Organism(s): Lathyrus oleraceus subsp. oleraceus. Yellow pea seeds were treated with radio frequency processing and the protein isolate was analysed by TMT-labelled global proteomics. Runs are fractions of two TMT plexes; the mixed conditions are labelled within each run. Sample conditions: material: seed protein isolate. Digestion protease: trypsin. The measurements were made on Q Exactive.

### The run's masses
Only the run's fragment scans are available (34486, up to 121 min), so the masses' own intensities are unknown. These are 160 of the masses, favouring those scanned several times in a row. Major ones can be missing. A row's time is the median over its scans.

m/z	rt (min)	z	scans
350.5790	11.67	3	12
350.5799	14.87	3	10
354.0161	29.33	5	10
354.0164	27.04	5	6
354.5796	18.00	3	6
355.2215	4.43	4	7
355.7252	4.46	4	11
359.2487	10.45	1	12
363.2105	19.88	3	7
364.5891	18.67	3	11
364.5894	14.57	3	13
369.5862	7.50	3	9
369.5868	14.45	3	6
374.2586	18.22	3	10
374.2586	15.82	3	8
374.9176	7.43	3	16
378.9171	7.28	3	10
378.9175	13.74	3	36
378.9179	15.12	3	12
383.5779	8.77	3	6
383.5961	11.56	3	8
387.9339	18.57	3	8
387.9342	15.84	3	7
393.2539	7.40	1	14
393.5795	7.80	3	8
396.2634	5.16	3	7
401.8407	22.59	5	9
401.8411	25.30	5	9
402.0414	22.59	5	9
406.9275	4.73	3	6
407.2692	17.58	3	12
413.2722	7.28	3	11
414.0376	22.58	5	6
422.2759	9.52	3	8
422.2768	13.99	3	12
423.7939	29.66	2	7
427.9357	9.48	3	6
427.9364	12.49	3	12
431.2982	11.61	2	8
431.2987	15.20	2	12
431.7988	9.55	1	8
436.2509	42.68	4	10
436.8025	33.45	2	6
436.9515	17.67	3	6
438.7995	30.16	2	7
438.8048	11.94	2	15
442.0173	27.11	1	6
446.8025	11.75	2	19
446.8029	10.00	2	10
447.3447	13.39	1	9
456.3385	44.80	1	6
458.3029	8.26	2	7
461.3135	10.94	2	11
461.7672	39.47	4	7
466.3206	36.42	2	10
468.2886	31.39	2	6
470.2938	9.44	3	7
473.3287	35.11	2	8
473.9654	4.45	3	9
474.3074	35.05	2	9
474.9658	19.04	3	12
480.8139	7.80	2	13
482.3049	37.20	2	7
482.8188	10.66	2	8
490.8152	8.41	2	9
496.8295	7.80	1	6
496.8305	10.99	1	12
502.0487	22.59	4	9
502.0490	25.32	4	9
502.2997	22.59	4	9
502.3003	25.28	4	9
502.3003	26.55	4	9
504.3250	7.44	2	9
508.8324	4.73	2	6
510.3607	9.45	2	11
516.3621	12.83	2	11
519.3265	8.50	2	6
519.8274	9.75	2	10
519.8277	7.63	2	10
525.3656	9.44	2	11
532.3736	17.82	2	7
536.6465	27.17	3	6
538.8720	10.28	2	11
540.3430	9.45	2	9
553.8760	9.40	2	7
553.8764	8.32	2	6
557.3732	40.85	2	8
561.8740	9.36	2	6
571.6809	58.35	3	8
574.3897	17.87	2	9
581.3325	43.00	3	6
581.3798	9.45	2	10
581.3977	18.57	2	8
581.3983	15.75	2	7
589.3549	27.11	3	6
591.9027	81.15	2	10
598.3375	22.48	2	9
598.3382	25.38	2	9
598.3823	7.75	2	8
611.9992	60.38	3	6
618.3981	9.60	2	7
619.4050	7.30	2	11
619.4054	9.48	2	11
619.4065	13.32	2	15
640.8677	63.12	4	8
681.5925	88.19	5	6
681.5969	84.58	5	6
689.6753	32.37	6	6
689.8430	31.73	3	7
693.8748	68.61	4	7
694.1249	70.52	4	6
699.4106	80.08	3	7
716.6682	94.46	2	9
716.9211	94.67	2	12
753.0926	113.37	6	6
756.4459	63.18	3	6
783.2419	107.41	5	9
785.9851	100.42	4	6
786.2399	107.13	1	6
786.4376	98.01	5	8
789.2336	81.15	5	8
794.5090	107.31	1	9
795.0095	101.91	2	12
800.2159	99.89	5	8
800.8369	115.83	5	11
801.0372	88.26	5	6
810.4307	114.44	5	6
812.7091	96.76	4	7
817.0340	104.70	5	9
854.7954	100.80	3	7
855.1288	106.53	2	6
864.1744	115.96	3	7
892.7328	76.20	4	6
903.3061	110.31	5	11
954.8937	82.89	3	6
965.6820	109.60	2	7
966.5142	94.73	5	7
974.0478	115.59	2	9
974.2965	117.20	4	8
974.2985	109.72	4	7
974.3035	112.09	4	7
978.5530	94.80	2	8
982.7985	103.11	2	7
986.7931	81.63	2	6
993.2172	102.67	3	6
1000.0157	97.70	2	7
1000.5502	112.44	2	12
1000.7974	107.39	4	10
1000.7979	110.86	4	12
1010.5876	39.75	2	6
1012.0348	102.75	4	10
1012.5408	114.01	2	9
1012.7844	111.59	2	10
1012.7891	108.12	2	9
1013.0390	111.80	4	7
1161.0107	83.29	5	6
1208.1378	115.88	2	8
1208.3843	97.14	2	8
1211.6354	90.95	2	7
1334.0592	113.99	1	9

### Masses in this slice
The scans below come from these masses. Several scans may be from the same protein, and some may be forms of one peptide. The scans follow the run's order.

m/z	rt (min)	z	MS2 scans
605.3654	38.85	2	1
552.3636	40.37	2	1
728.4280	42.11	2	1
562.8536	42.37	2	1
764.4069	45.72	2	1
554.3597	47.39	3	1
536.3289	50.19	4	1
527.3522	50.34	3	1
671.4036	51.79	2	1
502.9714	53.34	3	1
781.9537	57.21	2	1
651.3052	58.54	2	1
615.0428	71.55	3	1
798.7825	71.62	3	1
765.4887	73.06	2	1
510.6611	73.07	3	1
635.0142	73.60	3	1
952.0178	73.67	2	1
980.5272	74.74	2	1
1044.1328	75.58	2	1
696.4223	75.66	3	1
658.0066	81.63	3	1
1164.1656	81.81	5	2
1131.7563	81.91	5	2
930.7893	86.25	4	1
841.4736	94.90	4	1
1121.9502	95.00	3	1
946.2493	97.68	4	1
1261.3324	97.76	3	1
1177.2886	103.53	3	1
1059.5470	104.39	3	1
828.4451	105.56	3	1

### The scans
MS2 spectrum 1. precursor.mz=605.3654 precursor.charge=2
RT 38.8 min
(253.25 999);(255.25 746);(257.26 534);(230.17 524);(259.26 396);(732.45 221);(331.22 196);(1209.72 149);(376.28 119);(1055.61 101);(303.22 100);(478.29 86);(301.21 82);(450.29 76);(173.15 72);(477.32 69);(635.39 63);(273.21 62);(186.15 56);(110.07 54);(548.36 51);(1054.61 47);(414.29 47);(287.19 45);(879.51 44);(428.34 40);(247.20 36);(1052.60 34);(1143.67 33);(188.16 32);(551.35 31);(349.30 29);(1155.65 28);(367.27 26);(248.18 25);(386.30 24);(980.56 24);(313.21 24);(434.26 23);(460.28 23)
Fragment assignments: whole tag (230.17) | a1 (303.22) | b1 (331.22) | y1 (376.28) | a2 (450.29) | b2-H2O (460.28) | y2 (477.32) | b2 (478.29) | y3 (548.36) | y4 (635.39) | y5 (732.45) | y6 (879.51) | precursor (1209.72)
What it could be:
#1 [+229.1629]-TFPSATK[+229.1629]	0.99
Protein: Long-chain-fatty-acid--CoA ligase (KIW84_025425, A0A9D5BD63)

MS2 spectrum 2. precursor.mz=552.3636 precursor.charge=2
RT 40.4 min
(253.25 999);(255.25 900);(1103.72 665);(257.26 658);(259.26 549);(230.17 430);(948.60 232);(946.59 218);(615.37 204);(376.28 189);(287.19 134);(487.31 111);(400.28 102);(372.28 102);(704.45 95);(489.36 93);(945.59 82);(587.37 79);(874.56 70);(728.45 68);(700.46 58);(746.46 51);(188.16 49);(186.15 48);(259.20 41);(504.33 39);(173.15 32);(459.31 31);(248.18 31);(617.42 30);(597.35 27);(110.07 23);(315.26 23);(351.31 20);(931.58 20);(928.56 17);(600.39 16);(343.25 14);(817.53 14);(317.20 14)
Fragment assignments: whole tag (230.17) | a1 (259.20) | b1 (287.19) | a2 (372.28) | y1 (376.28) | b2 (400.28) | a3 (459.31) | b3 (487.31) | y2 (489.36) | a5 (587.37) | b5-H2O (597.35) | y4-NH3 (600.39) | b5 (615.37) | y4 (617.42) | a6 (700.46) | y5 (704.45) | b6 (728.45) | y6 (817.53) | precursor (1103.72)
What it could be:
#1 [+229.1629]-GLSGALK[+229.1629]	0.95
Protein: ESCRT II complex subunit Dot2 (KIW84_064123, A0A9D5A896)

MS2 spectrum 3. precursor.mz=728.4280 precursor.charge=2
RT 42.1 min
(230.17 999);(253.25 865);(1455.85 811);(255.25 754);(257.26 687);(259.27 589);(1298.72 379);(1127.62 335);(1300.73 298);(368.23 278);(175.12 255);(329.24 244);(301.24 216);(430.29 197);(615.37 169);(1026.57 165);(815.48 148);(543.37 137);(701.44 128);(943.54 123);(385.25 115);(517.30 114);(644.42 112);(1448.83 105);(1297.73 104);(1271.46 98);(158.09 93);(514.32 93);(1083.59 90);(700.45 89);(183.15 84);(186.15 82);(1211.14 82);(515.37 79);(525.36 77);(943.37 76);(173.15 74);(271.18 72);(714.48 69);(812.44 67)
Fragment assignments: y1-NH3 (158.09) | y1 (175.12) | whole tag (230.17) | y2-NH3 (271.18) | a1 (301.24) | b1 (329.24) | y3-NH3 (368.23) | y3 (385.25) | b2 (430.29) | a3 (515.37) | b3-H2O (525.36) | b3 (543.37) | b4 (644.42) | b5 (701.44) | y7 (812.44) | b6 (815.48) | b7 (943.54) | y9 (1026.57) | y10 (1127.62) | precursor (1455.85)
What it could be:
#1 [+229.1629]-VTLTGNQQPLR	0.99
Protein: Nucleoid-associated protein (KIW84_010588, A0A9D4YK97)

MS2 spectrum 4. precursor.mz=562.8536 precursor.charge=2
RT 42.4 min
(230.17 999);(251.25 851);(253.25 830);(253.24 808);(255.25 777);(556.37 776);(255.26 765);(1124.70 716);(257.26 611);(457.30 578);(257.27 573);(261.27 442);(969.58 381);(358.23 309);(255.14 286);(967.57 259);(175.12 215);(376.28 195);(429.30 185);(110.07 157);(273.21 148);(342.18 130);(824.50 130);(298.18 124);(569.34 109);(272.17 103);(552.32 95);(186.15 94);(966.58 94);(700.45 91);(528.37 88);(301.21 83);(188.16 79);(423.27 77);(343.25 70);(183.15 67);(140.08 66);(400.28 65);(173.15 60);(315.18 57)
Fragment assignments: y1 (175.12) | whole tag (230.17) | y2-NH3 (255.14) | y2 (272.17) | a1 (273.21) | internal PIS (298.18) | b1 (301.21) | y3-NH3 (342.18) | b2 (358.23) | a3 (429.30) | b3 (457.30) | a4 (528.37) | y5-NH3 (552.32) | b4 (556.37) | y5 (569.34) | y8 (824.50) | precursor (1124.70)
What it could be:
#1 [+229.1629]-AGVVPISPR	0.99
Protein: Amidase domain-containing protein (KIW84_071938, A0A9D4VKD1)

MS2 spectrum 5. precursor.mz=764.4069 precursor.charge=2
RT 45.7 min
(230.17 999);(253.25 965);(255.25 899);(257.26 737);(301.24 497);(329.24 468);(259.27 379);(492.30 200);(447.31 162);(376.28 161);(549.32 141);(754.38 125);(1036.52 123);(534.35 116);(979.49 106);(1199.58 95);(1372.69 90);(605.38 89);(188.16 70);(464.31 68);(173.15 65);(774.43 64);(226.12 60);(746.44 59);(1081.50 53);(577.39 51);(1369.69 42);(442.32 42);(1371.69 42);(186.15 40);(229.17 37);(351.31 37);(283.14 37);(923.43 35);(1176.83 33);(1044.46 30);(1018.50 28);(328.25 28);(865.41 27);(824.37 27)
Fragment assignments: whole tag (230.17) | internal GPQ (283.14) | a1 (301.24) | b1 (329.24) | y1 (376.28) | y2 (447.31) | a2 (464.31) | b2 (492.30) | y3 (534.35) | b3 (549.32) | y4 (605.38) | a5 (746.44) | y5 (754.38) | b5 (774.43) | y6-NH3 (865.41) | b6 (923.43) | y7 (979.49) | y8-H2O (1018.50) | y8 (1036.52) | b8 (1081.50) | y9 (1199.58)
What it could be:
#1 [+229.1629]-VYGPQC[+45.9877]ASAK[+229.1629]	0.90
Protein: glutathione transferase (KIW84_020470, A0A9D4Y5S3)

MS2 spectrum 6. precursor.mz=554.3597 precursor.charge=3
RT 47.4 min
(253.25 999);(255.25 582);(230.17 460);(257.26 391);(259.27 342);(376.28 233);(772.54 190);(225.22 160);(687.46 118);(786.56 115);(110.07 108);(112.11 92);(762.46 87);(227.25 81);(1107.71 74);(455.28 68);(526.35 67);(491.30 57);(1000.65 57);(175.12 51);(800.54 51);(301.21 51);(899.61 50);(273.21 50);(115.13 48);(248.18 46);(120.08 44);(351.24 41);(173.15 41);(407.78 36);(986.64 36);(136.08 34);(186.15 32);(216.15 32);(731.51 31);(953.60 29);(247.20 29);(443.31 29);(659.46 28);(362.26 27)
Fragment assignments: whole tag (230.17) | b2(2+) (351.24) | y1 (376.28) | y2 (491.30) | y5 (762.46) | a3 (772.54) | b3 (800.54) | b4 (899.61) | b5 (986.64)
What it could be:
#1 [+229.1629]-K[+229.1629]NVVSALDK[+229.1629]	0.40
#2 something unlisted	0.60

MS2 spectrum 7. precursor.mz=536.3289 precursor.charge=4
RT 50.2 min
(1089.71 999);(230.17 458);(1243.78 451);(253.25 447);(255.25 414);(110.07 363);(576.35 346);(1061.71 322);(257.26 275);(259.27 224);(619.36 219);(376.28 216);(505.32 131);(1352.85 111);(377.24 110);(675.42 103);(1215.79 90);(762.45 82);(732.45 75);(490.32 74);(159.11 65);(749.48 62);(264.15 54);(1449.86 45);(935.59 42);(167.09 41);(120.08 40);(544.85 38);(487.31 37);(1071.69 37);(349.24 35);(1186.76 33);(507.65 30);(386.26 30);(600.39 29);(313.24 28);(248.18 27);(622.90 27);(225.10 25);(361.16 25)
Fragment assignments: immonium H (110.07) | immonium F (120.08) | internal HS (225.10) | whole tag (230.17) | a1 (349.24) | y1 (376.28) | b1 (377.24) | y2-H2O (487.31) | b2 (490.32) | y2 (505.32) | y3 (576.35) | internal ELK[+229.1629] (600.39) | b3 (619.36) | y4 (675.42) | b4 (732.45) | y5 (762.45) | a5 (1061.71) | b5-H2O (1071.69) | b5 (1089.71) | b6 (1186.76) | a7 (1215.79) | b7 (1243.78) | b9-H2O (1449.86)
What it could be:
#1 [+229.1629]-FLELK[+229.1629]PGHSVAEK[+229.1629]	0.99
Protein: DnaJ sub C member 3 (KIW84_031668, A0A9D4XVX4)

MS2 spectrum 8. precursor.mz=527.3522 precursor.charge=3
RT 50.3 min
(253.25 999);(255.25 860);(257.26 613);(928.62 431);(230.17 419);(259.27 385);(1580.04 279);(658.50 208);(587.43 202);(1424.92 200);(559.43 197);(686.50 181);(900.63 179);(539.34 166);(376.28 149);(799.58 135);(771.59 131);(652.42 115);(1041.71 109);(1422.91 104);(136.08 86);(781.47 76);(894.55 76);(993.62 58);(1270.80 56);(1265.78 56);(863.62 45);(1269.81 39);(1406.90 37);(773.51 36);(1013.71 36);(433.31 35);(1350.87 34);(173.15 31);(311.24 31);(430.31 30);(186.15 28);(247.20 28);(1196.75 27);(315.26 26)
Fragment assignments: immonium Y (136.08) | whole tag (230.17) | y1 (376.28) | y2 (539.34) | a1 (559.43) | b1 (587.43) | y3 (652.42) | a2 (658.50) | b2 (686.50) | a3 (771.59) | y4 (781.47) | b3 (799.58) | y5 (894.55) | a4 (900.63) | b4 (928.62) | y6 (993.62) | a5 (1013.71) | b5 (1041.71) | precursor (1580.04)
What it could be:
#1 [+229.1629]-K[+229.1629]VLELYK[+229.1629]	0.99
Protein: glutathione transferase (KIW84_020470, A0A9D4Y5S3)

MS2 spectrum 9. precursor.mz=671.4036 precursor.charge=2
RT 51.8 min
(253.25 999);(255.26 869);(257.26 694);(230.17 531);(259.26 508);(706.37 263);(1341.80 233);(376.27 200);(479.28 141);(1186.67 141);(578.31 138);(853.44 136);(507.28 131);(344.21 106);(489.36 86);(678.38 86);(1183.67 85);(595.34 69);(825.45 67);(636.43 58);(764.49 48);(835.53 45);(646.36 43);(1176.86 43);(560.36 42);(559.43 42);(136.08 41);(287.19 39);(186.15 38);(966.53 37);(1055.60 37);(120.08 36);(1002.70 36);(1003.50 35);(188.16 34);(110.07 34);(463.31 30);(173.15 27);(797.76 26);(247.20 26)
Fragment assignments: immonium F (120.08) | immonium Y (136.08) | whole tag (230.17) | b1 (287.19) | b2 (344.21) | y1 (376.27) | a3 (479.28) | y2 (489.36) | b3 (507.28) | b4 (578.31) | y3 (636.43) | a5 (678.38) | b5 (706.37) | y4 (764.49) | a6 (825.45) | y5 (835.53) | b6 (853.44) | b7 (966.53) | y7 (1055.60) | precursor (1341.80)
What it could be:
#1 [+229.1629]-GGYAQFLK[+229.1629]	0.99
Protein: Amidase domain-containing protein (KIW84_071938, A0A9D4VKD1)

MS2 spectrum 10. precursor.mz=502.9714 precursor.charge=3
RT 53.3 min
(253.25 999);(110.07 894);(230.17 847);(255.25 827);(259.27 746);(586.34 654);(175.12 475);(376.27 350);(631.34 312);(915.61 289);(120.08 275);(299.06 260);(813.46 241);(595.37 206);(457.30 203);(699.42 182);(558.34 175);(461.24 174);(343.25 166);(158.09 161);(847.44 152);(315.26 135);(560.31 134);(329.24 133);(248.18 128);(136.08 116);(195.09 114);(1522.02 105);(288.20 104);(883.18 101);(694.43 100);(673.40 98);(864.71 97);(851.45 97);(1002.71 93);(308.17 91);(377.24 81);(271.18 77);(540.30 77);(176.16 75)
Fragment assignments: immonium H (110.07) | y1-NH3 (158.09) | y1 (175.12) | whole tag (230.17) | y2-NH3 (271.18) | y2 (288.20) | internal HGL (308.17) | a1 (315.26) | b1 (343.25) | b2 (457.30) | a3 (558.34) | b3 (586.34) | y5 (595.37) | y6 (694.43) | b4 (699.42) | b5 (813.46)
What it could be:
#1 [+229.1629]-INELNVHGLLR	0.99
Protein: 4a-hydroxytetrahydrobiopterin dehydratase (KIW84_024639, A0A9D4YIG6)

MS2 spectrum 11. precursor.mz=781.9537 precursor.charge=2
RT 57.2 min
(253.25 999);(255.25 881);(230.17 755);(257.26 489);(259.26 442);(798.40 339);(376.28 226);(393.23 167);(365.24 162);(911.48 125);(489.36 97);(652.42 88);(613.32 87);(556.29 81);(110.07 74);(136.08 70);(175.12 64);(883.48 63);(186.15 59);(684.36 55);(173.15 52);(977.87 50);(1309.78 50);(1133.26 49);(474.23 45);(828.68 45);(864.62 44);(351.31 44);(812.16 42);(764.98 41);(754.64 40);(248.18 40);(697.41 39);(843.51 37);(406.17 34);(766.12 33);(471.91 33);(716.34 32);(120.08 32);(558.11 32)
Fragment assignments: immonium Y (136.08) | whole tag (230.17) | a1 (365.24) | y1 (376.28) | b1 (393.23) | internal YGAN (406.17) | y2 (489.36) | b2 (556.29) | b3 (613.32) | y3 (652.42) | b4 (684.36) | b5 (798.40) | a6 (883.48) | b6 (911.48)
What it could be:
#1 [+229.1629]-YYGANLYLK[+229.1629]	0.99
Protein: Polyadenylate-binding protein (KIW84_051447, A0A9D4WMI5)

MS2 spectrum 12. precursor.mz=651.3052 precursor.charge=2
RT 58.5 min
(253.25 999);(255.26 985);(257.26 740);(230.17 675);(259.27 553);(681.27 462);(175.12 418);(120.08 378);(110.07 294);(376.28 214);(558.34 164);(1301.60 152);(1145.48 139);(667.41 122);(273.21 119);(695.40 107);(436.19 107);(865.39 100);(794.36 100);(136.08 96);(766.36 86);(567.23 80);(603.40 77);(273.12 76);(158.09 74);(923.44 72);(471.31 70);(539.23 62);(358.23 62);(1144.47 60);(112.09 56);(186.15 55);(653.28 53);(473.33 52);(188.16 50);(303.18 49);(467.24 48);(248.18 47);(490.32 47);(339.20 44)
Fragment assignments: immonium R-NH3 (112.09) | immonium F (120.08) | y1-NH3 (158.09) | y1 (175.12) | whole tag (230.17) | y2-NH3 (273.12) | b2 (436.19) | a3 (539.23) | b3 (567.23) | a4 (653.28) | b4 (681.27) | a5 (766.36) | b5 (794.36) | b6 (865.39) | y8 (923.44) | precursor (1301.60)
What it could be:
#1 [+229.1629]-C[+45.9877]GMNLAFDR	0.90
Protein: UDP-arabinopyranose mutase (KIW84_036192, A0A9D4Y4X1)

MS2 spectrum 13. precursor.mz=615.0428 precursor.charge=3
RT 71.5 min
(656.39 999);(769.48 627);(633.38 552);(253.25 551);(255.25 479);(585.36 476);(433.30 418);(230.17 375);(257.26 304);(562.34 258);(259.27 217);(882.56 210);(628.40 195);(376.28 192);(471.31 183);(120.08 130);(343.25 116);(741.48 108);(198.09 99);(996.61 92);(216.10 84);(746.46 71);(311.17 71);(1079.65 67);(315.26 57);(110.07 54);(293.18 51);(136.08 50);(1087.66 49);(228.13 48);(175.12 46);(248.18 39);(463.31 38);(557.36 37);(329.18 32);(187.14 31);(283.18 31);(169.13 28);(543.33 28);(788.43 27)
Fragment assignments: internal NT-H2O (198.09) | internal NT (216.10) | internal LN (228.13) | whole tag (230.17) | internal LNT-H2O (311.17) | a1 (315.26) | internal LNT (329.18) | b1 (343.25) | y1 (376.28) | y2 (433.30) | b2 (471.31) | a3 (557.36) | y3 (562.34) | b3 (585.36) | a4 (628.40) | y4 (633.38) | b4 (656.39) | a5 (741.48) | y5 (746.46) | b5 (769.48) | b6 (882.56) | b7 (996.61) | b8-H2O (1079.65)
What it could be:
#1 [+229.1629]-IQNAILNTIAEGK[+229.1629]	0.99
Protein: Isocitrate dehydrogenase [NAD] catalytic subunit 5 (KIW84_051503, A0A9D4WP94)

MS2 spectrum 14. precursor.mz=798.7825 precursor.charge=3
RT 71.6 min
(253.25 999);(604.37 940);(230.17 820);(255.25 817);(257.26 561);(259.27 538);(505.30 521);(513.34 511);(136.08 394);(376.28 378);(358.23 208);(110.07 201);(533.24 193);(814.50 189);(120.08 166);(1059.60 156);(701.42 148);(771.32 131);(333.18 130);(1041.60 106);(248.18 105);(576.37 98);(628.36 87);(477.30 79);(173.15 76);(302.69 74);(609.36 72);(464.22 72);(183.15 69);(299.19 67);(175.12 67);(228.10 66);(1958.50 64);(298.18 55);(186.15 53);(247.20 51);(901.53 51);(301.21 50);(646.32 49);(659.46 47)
Fragment assignments: immonium H (110.07) | immonium F (120.08) | immonium Y (136.08) | whole tag (230.17) | internal PIS (298.18) | b1 (358.23) | y1 (376.28) | a2 (477.30) | b2 (505.30) | y2 (513.34) | a3 (576.37) | b3 (604.37) | y3 (628.36) | b4 (701.42) | b5 (814.50) | b6 (901.53) | b8-H2O (1041.60) | b8 (1059.60)
What it could be:
#1 [+229.1629]-QFVPISGTYIFNGIDHK[+229.1629]	0.99
Protein: NEDD8-activating enzyme E1 regulatory subunit (KIW84_075411, A0A9D4VTM4)

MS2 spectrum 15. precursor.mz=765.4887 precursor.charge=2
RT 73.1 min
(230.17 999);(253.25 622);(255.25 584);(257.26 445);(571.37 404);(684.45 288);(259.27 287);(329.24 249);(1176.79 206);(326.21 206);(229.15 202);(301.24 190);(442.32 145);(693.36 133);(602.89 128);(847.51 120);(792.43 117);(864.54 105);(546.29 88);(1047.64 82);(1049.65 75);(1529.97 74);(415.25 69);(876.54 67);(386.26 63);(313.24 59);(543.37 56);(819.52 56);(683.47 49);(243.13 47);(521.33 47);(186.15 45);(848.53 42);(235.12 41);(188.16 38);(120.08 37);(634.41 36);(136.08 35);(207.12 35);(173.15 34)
Fragment assignments: immonium Y (136.08) | y2 (229.15) | whole tag (230.17) | a1 (301.24) | y3 (326.21) | b1 (329.24) | y5-NH3(2+) (415.25) | b2 (442.32) | a3 (543.37) | b3 (571.37) | b6(2+) (602.89) | internal LYK[+229.1629] (634.41) | y4 (683.47) | b4 (684.45) | a5 (819.52) | b5 (847.51) | precursor (1529.97)
What it could be:
#1 [+229.1629]-VLELYK[+229.1629]PPI	0.99
Protein: glutathione transferase (KIW84_020470, A0A9D4Y5S3)

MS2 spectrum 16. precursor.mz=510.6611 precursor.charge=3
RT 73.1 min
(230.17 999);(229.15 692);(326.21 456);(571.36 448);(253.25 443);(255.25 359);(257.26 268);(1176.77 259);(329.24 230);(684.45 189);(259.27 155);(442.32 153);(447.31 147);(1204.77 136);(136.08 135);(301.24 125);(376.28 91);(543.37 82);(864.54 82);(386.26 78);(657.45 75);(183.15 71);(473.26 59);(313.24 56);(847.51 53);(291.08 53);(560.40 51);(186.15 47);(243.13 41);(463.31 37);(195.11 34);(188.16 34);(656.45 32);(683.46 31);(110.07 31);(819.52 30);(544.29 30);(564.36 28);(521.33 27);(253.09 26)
Same neutral mass as scan 15, at another charge and at about the same time. The peaks in common include that scan's b1, b2, b3, b4, b5, y2, y3 and y4.
Fragment assignments: immonium Y (136.08) | internal PP (195.11) | y2 (229.15) | whole tag (230.17) | internal LE (243.13) | a1 (301.24) | y3 (326.21) | b1 (329.24) | b2 (442.32) | internal YK[+229.1629] (521.33) | a3 (543.37) | b3 (571.36) | a4 (656.45) | y4 (683.46) | b4 (684.45) | a5 (819.52) | b5 (847.51) | a6 (1176.77) | b6 (1204.77)
What it could be:
#1 [+229.1629]-VLELYK[+229.1629]PPI	0.99
Protein: glutathione transferase (KIW84_020470, A0A9D4Y5S3)

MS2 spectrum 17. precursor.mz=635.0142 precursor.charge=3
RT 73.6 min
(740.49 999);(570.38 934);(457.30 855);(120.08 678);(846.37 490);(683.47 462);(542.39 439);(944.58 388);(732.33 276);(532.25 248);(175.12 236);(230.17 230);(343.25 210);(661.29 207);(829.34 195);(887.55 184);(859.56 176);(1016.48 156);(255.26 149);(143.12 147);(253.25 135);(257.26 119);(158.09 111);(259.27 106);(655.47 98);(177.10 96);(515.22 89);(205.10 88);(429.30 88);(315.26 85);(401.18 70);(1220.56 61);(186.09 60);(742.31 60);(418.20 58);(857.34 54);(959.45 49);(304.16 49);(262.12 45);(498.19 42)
Fragment assignments: immonium F (120.08) | y1-NH3 (158.09) | y1 (175.12) | internal GF-CO (177.10) | internal NA (186.09) | internal GF (205.10) | whole tag (230.17) | internal GFG (262.12) | y2 (304.16) | a1 (315.26) | b1 (343.25) | y3-NH3 (401.18) | y3 (418.20) | a2 (429.30) | b2 (457.30) | y4-NH3 (515.22) | y4 (532.25) | a3 (542.39) | b3 (570.38) | a4 (655.47) | y5 (661.29) | b4 (683.47) | y6 (732.33) | b5 (740.49) | y7-NH3 (829.34) | y7 (846.37) | a6 (859.56) | b6 (887.55) | b7 (944.58) | y8 (959.45) | y9 (1016.48) | y11 (1220.56)
What it could be:
#1 [+229.1629]-LNLLGFGINAENNER	0.50
#2 [+229.1629]-LNLIGFGINAENNER	0.50
Protein: Vicilin 47k (vc-2, D3VNE2)

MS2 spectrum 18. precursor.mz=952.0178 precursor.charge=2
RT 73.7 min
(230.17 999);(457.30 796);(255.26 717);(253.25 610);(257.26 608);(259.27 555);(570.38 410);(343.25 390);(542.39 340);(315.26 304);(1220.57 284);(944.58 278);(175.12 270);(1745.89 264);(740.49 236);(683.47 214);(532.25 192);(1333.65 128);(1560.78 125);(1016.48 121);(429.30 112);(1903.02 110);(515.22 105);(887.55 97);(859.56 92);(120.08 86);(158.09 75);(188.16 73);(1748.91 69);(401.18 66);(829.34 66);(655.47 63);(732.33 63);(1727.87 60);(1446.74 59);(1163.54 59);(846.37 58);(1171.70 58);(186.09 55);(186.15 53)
Fragment assignments: immonium F (120.08) | y1-NH3 (158.09) | y1 (175.12) | internal NA (186.09) | whole tag (230.17) | a1 (315.26) | b1 (343.25) | y3-NH3 (401.18) | a2 (429.30) | b2 (457.30) | y4-NH3 (515.22) | y4 (532.25) | a3 (542.39) | b3 (570.38) | a4 (655.47) | b4 (683.47) | y6 (732.33) | b5 (740.49) | y7-NH3 (829.34) | y7 (846.37) | a6 (859.56) | b6 (887.55) | b7 (944.58) | y9 (1016.48) | y10 (1163.54) | b9 (1171.70) | y11 (1220.57) | y12 (1333.65) | y13 (1446.74) | y14 (1560.78) | precursor (1903.02)
What it could be:
#1 [+229.1629]-LNLLGFGINAENNER	0.50
#2 [+229.1629]-LNLIGFGINAENNER	0.50
Protein: Vicilin 47k (vc-2, D3VNE2)

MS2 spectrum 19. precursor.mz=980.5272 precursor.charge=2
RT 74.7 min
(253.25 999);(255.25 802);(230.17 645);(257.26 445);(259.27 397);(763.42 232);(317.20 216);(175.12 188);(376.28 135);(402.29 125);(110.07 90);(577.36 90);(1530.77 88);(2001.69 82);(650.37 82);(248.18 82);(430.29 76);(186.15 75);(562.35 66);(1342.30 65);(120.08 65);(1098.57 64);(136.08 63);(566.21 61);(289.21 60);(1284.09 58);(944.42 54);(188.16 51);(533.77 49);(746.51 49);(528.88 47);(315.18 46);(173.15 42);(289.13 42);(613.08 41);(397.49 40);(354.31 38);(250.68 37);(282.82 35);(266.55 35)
Fragment assignments: immonium F (120.08) | immonium Y (136.08) | y1 (175.12) | whole tag (230.17) | y2-NH3 (289.13) | a1 (289.21) | b1 (317.20) | a2 (402.29) | b2 (430.29) | b3 (577.36) | b5 (763.42) | y14 (1530.77)
What it could be:
#1 [+229.1629]-SIFGEYGTITSAVVMR	0.75
#2 something unlisted	0.25
Protein: Polyadenylate-binding protein (KIW84_051447, A0A9D4WMI5), if the peptide is right

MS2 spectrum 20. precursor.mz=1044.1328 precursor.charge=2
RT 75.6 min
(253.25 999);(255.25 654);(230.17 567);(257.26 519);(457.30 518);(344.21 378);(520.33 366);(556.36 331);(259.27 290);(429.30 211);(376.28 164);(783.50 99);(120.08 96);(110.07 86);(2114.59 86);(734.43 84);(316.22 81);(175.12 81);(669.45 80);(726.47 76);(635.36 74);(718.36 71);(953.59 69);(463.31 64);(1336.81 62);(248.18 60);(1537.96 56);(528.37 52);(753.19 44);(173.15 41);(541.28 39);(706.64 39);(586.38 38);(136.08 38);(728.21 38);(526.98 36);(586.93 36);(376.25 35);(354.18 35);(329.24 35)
Fragment assignments: whole tag (230.17) | a1 (316.22) | b1 (344.21) | y1 (376.28) | a2 (429.30) | b2 (457.30) | y2 (463.31) | y3 (520.33) | a3 (528.37) | b3 (556.36) | y4 (635.36) | b4 (669.45) | b5 (726.47) | y5 (734.43) | b6 (783.50) | b8 (953.59) | b12-NH3 (1336.81)
What it could be:
#1 [+229.1629]-NLVLGGIGSITVVDGSK[+229.1629]	0.99
Protein: NEDD8-activating enzyme E1 regulatory subunit (KIW84_075411, A0A9D4VTM4)

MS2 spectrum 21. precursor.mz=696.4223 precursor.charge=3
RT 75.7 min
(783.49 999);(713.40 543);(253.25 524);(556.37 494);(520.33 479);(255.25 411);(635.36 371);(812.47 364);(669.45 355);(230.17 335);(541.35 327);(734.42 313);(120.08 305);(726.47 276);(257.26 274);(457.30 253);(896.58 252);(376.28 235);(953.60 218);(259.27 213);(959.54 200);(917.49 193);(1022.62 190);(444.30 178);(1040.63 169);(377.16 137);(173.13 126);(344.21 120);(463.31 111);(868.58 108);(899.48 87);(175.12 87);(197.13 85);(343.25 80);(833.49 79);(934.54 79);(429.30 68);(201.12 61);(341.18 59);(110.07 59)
The same neutral mass as scan 20, at another charge and at about the same time. The peaks in common include scan 20's b5, b6, b8, y1, y2, y3, y4 and y5.
Fragment assignments: internal SI-CO (173.13) | internal SI (201.12) | whole tag (230.17) | b1 (344.21) | y1 (376.28) | a2 (429.30) | b2 (457.30) | y2 (463.31) | y3 (520.33) | b3 (556.37) | y4 (635.36) | b4 (669.45) | b5 (726.47) | y5 (734.42) | b6 (783.49) | y6 (833.49) | a7 (868.58) | b7 (896.58) | y7 (934.54) | b8 (953.60) | b9-H2O (1022.62) | b9 (1040.63)
What it could be:
#1 [+229.1629]-NLVLGGIGSITVVDGSK[+229.1629]	0.99
Protein: NEDD8-activating enzyme E1 regulatory subunit (KIW84_075411, A0A9D4VTM4)

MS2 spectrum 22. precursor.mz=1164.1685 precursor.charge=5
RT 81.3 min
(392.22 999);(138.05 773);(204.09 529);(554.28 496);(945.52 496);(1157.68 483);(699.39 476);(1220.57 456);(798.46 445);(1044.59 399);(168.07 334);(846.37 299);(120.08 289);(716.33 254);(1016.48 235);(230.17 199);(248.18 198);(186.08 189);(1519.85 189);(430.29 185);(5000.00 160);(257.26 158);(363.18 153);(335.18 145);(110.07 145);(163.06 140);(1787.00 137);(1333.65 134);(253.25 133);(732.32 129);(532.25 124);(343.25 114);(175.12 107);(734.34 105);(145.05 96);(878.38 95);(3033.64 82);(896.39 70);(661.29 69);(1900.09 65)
Fragment assignments: nothing assigned
What it could be: unassigned

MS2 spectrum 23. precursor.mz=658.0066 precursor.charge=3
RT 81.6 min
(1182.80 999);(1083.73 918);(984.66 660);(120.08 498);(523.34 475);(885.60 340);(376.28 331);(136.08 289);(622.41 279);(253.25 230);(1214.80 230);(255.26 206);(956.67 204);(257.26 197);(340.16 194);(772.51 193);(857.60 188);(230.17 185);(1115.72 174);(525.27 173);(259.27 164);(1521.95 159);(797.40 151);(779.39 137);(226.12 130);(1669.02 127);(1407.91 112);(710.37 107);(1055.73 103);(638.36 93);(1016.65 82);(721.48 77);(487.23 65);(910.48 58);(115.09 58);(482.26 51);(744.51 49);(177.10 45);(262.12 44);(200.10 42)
Fragment assignments: immonium F (120.08) | immonium Y (136.08) | whole tag (230.17) | y1 (376.28) | b2 (482.26) | y2 (525.27) | y3 (638.36) | b4 (710.37) | b5-H2O (779.39) | b5 (797.40) | b6 (910.48)
What it could be:
#1 [+229.1629]-HDIDSLFNYLC[+45.9877]K[+229.1629]	0.90
Protein: Saposin B-type domain-containing protein (KIW84_011263, A0A9D4YM86)

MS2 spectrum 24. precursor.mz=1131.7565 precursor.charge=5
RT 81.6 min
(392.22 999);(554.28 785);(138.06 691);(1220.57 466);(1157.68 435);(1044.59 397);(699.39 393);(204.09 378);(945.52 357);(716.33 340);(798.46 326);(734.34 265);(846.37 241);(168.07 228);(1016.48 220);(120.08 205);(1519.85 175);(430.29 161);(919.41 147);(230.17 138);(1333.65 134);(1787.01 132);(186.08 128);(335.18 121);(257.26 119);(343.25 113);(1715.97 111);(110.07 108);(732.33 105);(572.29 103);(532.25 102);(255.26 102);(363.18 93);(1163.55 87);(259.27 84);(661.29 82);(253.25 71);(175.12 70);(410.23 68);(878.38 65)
Fragment assignments: nothing assigned
What it could be: unassigned

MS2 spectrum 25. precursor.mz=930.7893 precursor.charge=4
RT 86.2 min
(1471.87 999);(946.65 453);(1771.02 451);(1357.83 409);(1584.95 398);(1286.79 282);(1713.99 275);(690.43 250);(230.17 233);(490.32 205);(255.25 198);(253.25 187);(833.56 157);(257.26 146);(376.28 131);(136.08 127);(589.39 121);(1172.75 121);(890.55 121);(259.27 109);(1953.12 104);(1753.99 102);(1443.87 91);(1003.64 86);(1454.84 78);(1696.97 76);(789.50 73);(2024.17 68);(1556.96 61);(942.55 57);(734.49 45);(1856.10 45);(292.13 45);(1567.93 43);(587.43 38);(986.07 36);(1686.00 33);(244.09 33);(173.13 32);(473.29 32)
Fragment assignments: immonium Y (136.08) | whole tag (230.17) | internal EN (244.09) | internal YQ (292.13) | y1 (376.28) | y2-NH3 (473.29) | y2 (490.32) | b1 (587.43) | y3 (589.39) | y4 (690.43) | b2 (734.49) | y5 (789.50) | b3 (833.56) | y6 (890.55) | b13(2+) (942.55) | b4 (946.65) | b14(2+) (986.07) | y7 (1003.64) | b6 (1172.75) | b7 (1286.79) | b8 (1357.83) | a9 (1443.87) | b9-NH3 (1454.84) | b9 (1471.87) | a10 (1556.96) | b10-NH3 (1567.93) | b10 (1584.95) | a11 (1686.00) | b11-NH3 (1696.97) | b11 (1713.99) | b12-NH3 (1753.99) | b12 (1771.02) | b14-H2O (1953.12) | b15-H2O (2024.17)
What it could be:
#1 [+229.1629]-K[+229.1629]FVLPENANIEGISAIYQDGVLTVTVNK[+229.1629]	0.99
Protein: SHSP domain-containing protein (KIW84_051231, A0A9D4WJP8)

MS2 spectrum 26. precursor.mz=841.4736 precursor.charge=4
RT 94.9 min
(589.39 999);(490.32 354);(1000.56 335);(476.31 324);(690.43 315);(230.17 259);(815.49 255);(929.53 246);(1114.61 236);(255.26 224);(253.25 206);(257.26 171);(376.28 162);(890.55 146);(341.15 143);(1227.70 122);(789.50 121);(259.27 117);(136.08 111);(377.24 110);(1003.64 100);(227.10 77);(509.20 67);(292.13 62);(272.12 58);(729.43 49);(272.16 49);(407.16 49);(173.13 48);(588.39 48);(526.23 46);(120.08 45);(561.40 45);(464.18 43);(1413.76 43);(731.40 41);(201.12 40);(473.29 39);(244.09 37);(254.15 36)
Relative to scan 25, the neutral mass is about 357.26 Da lighter. The peaks in common include that scan's y1, y2, y4, y5, y6 and y7. Moved by the same mass: scan 25's b2 to 377.24 (b1 here), b3 to 476.31 (b2 here), b4 to 589.39 (b3 here), b6 to 815.49 (b5 here), b7 to 929.53 (b6 here).
Fragment assignments: immonium F (120.08) | immonium Y (136.08) | internal IS-CO (173.13) | internal IS (201.12) | internal PE (227.10) | whole tag (230.17) | internal EN (244.09) | internal ISA-H2O (254.15) | internal DGV (272.12) | internal ISA (272.16) | internal YQ (292.13) | internal PEN (341.15) | y1 (376.28) | b1 (377.24) | internal YQD (407.16) | internal YQDG (464.18) | y2-NH3 (473.29) | b2 (476.31) | y2 (490.32) | internal PENAN (526.23) | a3 (561.40) | b3 (589.39) | y4 (690.43) | y5 (789.50) | b5 (815.49) | y6 (890.55) | b6 (929.53) | b7 (1000.56) | y7 (1003.64) | b8 (1114.61) | b9 (1227.70) | b11 (1413.76)
What it could be:
#1 [+229.1629]-FVLPENANIEGISAIYQDGVLTVTVNK[+229.1629]	0.99
Protein: SHSP domain-containing protein (KIW84_051231, A0A9D4WJP8)

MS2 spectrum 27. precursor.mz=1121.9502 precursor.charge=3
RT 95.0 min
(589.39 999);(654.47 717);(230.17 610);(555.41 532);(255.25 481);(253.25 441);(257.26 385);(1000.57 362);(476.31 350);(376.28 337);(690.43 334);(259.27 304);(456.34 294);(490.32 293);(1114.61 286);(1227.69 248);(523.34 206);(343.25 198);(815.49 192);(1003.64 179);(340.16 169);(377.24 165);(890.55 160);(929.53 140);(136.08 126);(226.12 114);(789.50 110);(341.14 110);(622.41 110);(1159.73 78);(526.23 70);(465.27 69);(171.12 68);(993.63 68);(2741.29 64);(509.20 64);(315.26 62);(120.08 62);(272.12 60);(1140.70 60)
Fragment assignments: immonium F (120.08) | immonium Y (136.08) | whole tag (230.17) | internal DGV (272.12) | internal PEN (341.14) | y1 (376.28) | b1 (377.24) | b2 (476.31) | y2 (490.32) | internal PENAN (526.23) | b3 (589.39) | y4 (690.43) | y5 (789.50) | b5 (815.49) | y6 (890.55) | b6 (929.53) | b7 (1000.57) | y7 (1003.64) | b8 (1114.61) | y9 (1159.73) | b9 (1227.69)
What it could be:
#1 [+229.1629]-FVLPENANIEGISAIYQ[+0.9840]DGVLTVTVNK[+229.1629]	0.45
#2 [+229.1629]-FVLPENANIEGISAIYQDGVLTVTVNK[+229.1629] via the M+1 peak	0.40
Protein: SHSP domain-containing protein (KIW84_051231, A0A9D4WJP8)

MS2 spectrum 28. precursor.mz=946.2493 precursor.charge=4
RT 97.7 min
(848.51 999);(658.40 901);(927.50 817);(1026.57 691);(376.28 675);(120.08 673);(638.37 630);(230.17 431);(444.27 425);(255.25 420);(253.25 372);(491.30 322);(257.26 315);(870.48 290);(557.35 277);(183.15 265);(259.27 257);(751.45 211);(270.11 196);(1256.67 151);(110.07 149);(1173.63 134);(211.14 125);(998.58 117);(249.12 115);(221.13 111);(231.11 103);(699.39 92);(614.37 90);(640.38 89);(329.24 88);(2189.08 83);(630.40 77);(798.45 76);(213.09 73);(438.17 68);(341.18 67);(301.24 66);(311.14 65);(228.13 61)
Fragment assignments: immonium H (110.07) | immonium F (120.08) | internal LP-CO (183.15) | internal LP (211.14) | internal PD (213.09) | internal FT-CO (221.13) | internal LN (228.13) | whole tag (230.17) | internal FT-H2O (231.11) | internal FT (249.12) | internal PDG (270.11) | a1 (301.24) | b1 (329.24) | y1 (376.28) | b2 (444.27) | y2 (491.30) | b3 (557.35) | a4 (630.40) | y3 (638.37) | b4-H2O (640.38) | b4 (658.40) | y4 (751.45) | y5 (848.51) | b6 (870.48) | b7 (927.50) | a8 (998.58) | b8 (1026.57) | b9 (1173.63) | b10-H2O (1256.67) | b20 (2189.08)
What it could be:
#1 [+229.1629]-VDLTPDGVFTFSATAGAGDHLYELNLPLFDK[+229.1629]	0.90
Protein: Co-chaperone protein p23 (KIW84_064525, A0A9D5A8A6)

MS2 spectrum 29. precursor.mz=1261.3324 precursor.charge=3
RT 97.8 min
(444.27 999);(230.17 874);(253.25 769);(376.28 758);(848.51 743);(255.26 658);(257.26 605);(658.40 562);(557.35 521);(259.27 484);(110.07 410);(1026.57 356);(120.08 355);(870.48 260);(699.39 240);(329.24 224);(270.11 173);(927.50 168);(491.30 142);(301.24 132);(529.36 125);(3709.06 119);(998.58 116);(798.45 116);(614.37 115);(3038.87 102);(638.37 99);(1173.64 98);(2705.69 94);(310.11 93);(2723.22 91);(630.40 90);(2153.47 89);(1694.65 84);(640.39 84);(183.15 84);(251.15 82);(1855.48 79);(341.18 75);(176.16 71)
The same neutral mass as scan 28, in a different charge state and at about the same time. Recurring here: that scan's b6, b7, b8, b9, y1, y2, y3 and y5.
Fragment assignments: immonium H (110.07) | immonium F (120.08) | whole tag (230.17) | internal HL (251.15) | internal PDG (270.11) | a1 (301.24) | internal GDH (310.11) | b1 (329.24) | y1 (376.28) | b2 (444.27) | y2 (491.30) | a3 (529.36) | b3 (557.35) | a4 (630.40) | y3 (638.37) | b4-H2O (640.39) | b4 (658.40) | y5 (848.51) | b6 (870.48) | b7 (927.50) | a8 (998.58) | b8 (1026.57) | b9 (1173.64)
What it could be:
#1 [+229.1629]-VDLTPDGVFTFSATAGAGDHLYELNLPLFDK[+229.1629]	0.90
Protein: Co-chaperone protein p23 (KIW84_064525, A0A9D5A8A6)

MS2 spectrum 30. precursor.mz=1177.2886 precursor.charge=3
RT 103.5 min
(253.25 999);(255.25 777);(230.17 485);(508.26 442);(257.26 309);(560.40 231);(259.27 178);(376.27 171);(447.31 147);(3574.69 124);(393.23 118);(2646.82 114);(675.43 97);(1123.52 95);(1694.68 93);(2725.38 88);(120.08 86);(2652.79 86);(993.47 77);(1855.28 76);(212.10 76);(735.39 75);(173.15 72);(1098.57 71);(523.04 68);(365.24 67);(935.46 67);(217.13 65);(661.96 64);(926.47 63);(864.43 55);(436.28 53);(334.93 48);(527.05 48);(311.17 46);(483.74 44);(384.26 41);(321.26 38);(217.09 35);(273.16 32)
Fragment assignments: immonium F (120.08) | whole tag (230.17) | internal PNV (311.17) | a1 (365.24) | y1 (376.27) | b1 (393.23) | y2 (447.31) | b2 (508.26) | y3 (560.40) | y4 (675.43) | b4 (735.39) | b5 (864.43) | b13-H2O(2+) (926.47) | b13(2+) (935.46) | b6 (993.47)
What it could be:
#1 [+229.1629]-YDINEEELRPFFSLPNVMNGLFDLAK[+229.1629]	0.90
Protein: oligopeptidase A (KIW84_023900, A0A9D5BCB2)

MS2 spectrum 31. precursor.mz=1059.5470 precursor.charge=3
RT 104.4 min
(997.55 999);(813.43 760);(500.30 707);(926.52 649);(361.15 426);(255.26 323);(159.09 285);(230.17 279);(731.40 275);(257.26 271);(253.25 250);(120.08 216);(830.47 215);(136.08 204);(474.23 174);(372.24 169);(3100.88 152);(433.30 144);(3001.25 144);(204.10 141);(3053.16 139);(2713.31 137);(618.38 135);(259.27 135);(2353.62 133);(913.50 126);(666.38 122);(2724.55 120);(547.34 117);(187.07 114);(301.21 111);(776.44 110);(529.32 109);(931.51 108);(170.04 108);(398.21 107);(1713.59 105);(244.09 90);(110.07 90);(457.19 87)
Fragment assignments: immonium W (159.09) | whole tag (230.17) | y2 (433.30) | b3 (529.32) | y3 (547.34) | y4 (618.38) | b5 (731.40) | y6 (776.44) | b6 (830.47) | b7-H2O (913.50) | b7 (931.51)
What it could be:
#1 [+229.1629]-LADAMVTWIESWDELNPAGASAANGK[+229.1629] via the M+1 peak	0.90
Protein: UDP-arabinopyranose mutase (KIW84_036192, A0A9D4Y4X1)

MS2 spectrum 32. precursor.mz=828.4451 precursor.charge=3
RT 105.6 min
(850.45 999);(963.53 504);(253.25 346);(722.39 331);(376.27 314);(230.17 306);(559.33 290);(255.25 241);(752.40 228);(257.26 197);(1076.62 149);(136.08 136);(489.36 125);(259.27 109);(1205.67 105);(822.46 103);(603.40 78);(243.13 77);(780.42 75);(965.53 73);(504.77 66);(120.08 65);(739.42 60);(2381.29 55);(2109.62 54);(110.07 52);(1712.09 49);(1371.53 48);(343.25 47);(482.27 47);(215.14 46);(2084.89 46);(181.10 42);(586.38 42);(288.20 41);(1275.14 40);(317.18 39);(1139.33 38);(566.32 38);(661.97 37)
Fragment assignments: immonium Y (136.08) | internal IE-CO (215.14) | whole tag (230.17) | internal IE (243.13) | b1 (343.25) | y1 (376.27) | y2 (489.36) | b3 (559.33) | y3-NH3 (586.38) | y3 (603.40) | b4 (722.39) | y4 (752.40) | a5 (822.46) | b5 (850.45) | b6 (963.53) | b7 (1076.62) | b8 (1205.67)
What it could be:
#1 [+229.1629]-ISEYQIIEIAENVC[+45.9877]NLK[+229.1629]	0.90
Protein: Saposin B-type domain-containing protein (KIW84_011263, A0A9D4YM86)

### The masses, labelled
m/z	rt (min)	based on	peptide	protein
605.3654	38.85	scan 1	[+229.1629]-TFPSATK[+229.1629]	Long-chain-fatty-acid--CoA ligase (A0A9D5BD63)
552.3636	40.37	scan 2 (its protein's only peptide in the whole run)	[+229.1629]-GLSGALK[+229.1629]	ESCRT II complex subunit Dot2 (A0A9D5A896) (rests on one peptide)
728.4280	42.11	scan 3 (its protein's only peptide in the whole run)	[+229.1629]-VTLTGNQQPLR	Nucleoid-associated protein (A0A9D4YK97) (rests on one peptide)
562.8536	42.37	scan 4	[+229.1629]-AGVVPISPR	Amidase domain-containing protein (A0A9D4VKD1)
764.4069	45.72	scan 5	[+229.1629]-VYGPQC[+45.9877]ASAK[+229.1629]	glutathione transferase (A0A9D4Y5S3)
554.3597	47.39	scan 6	[+229.1629]-K[+229.1629]NVVSALDK[+229.1629] (only a guess)	-
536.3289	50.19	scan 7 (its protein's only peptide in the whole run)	[+229.1629]-FLELK[+229.1629]PGHSVAEK[+229.1629]	DnaJ sub C member 3 (A0A9D4XVX4) (rests on one peptide)
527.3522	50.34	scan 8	[+229.1629]-K[+229.1629]VLELYK[+229.1629]	glutathione transferase (A0A9D4Y5S3)
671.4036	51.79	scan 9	[+229.1629]-GGYAQFLK[+229.1629]	Amidase domain-containing protein (A0A9D4VKD1)
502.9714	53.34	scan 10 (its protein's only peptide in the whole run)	[+229.1629]-INELNVHGLLR	4a-hydroxytetrahydrobiopterin dehydratase (A0A9D4YIG6) (rests on one peptide)
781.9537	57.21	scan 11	[+229.1629]-YYGANLYLK[+229.1629]	Polyadenylate-binding protein (A0A9D4WMI5)
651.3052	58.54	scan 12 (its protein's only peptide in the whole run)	[+229.1629]-C[+45.9877]GMNLAFDR	UDP-arabinopyranose mutase (A0A9D4Y4X1) (rests on one peptide)
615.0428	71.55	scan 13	[+229.1629]-IQNAILNTIAEGK[+229.1629]	Isocitrate dehydrogenase [NAD] catalytic subunit 5 (A0A9D4WP94)
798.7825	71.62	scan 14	[+229.1629]-QFVPISGTYIFNGIDHK[+229.1629]	NEDD8-activating enzyme E1 regulatory subunit (A0A9D4VTM4)
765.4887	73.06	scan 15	[+229.1629]-VLELYK[+229.1629]PPI	glutathione transferase (A0A9D4Y5S3)
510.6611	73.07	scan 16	[+229.1629]-VLELYK[+229.1629]PPI	glutathione transferase (A0A9D4Y5S3)
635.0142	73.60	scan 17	[+229.1629]-LNLLGFGINAENNER (I or L uncertain)	vc-2
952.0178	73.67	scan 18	[+229.1629]-LNLLGFGINAENNER (I or L uncertain)	vc-2
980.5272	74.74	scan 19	[+229.1629]-SIFGEYGTITSAVVMR (uncertain)	Polyadenylate-binding protein (A0A9D4WMI5), if the peptide is right
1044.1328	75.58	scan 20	[+229.1629]-NLVLGGIGSITVVDGSK[+229.1629]	NEDD8-activating enzyme E1 regulatory subunit (A0A9D4VTM4)
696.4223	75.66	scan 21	[+229.1629]-NLVLGGIGSITVVDGSK[+229.1629]	NEDD8-activating enzyme E1 regulatory subunit (A0A9D4VTM4)
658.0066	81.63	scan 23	[+229.1629]-HDIDSLFNYLC[+45.9877]K[+229.1629]	Saposin B-type domain-containing protein (A0A9D4YM86)
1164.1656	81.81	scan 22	unknown	-
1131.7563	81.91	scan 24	unknown	-
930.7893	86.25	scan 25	[+229.1629]-K[+229.1629]FVLPENANIEGISAIYQDGVLTVTVNK[+229.1629]	SHSP domain-containing protein (A0A9D4WJP8)
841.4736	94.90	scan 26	[+229.1629]-FVLPENANIEGISAIYQDGVLTVTVNK[+229.1629]	SHSP domain-containing protein (A0A9D4WJP8)
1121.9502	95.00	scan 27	[+229.1629]-FVLPENANIEGISAIYQ[+0.9840]DGVLTVTVNK[+229.1629] (uncertain)	SHSP domain-containing protein (A0A9D4WJP8)
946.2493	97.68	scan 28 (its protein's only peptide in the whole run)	[+229.1629]-VDLTPDGVFTFSATAGAGDHLYELNLPLFDK[+229.1629]	Co-chaperone protein p23 (A0A9D5A8A6) (rests on one peptide)
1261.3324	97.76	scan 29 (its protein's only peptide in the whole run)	[+229.1629]-VDLTPDGVFTFSATAGAGDHLYELNLPLFDK[+229.1629]	Co-chaperone protein p23 (A0A9D5A8A6) (rests on one peptide)
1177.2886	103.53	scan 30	[+229.1629]-YDINEEELRPFFSLPNVMNGLFDLAK[+229.1629]	oligopeptidase A (A0A9D5BCB2)
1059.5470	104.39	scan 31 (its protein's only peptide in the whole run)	[+229.1629]-LADAMVTWIESWDELNPAGASAANGK[+229.1629] via the M+1 peak	UDP-arabinopyranose mutase (A0A9D4Y4X1) (rests on one peptide)
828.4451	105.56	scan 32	[+229.1629]-ISEYQIIEIAENVC[+45.9877]NLK[+229.1629]	Saposin B-type domain-containing protein (A0A9D4YM86)

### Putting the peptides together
- Scans 4 and 9: 2 peptides of Amidase domain-containing protein (KIW84_071938, A0A9D4VKD1). These scans cover residues 246-254 and 295-302 of its 538 residues.
- Scans 5, 8, 15 and 16: 3 peptides of glutathione transferase (KIW84_020470, A0A9D4Y5S3). These scans cover residues 5-14 and 207-216 of its 216 residues.
- Scans 12 and 31: 2 peptides of UDP-arabinopyranose mutase (KIW84_036192, A0A9D4Y4X1). These scans cover residues 205-213 and 327-352 of its 353 residues.
- Scans 14, 20 and 21: 2 peptides of NEDD8-activating enzyme E1 regulatory subunit (KIW84_075411, A0A9D4VTM4). These scans cover residues 43-59 and 501-517 of its 523 residues.
- Scans 23 and 32: 2 peptides of Saposin B-type domain-containing protein (KIW84_011263, A0A9D4YM86). These scans cover residues 66-82 and 143-154 of its 298 residues.
- Scans 25, 26 and 27: 2 peptides of SHSP domain-containing protein (KIW84_051231, A0A9D4WJP8). These scans cover residues 113-140 of its 157 residues.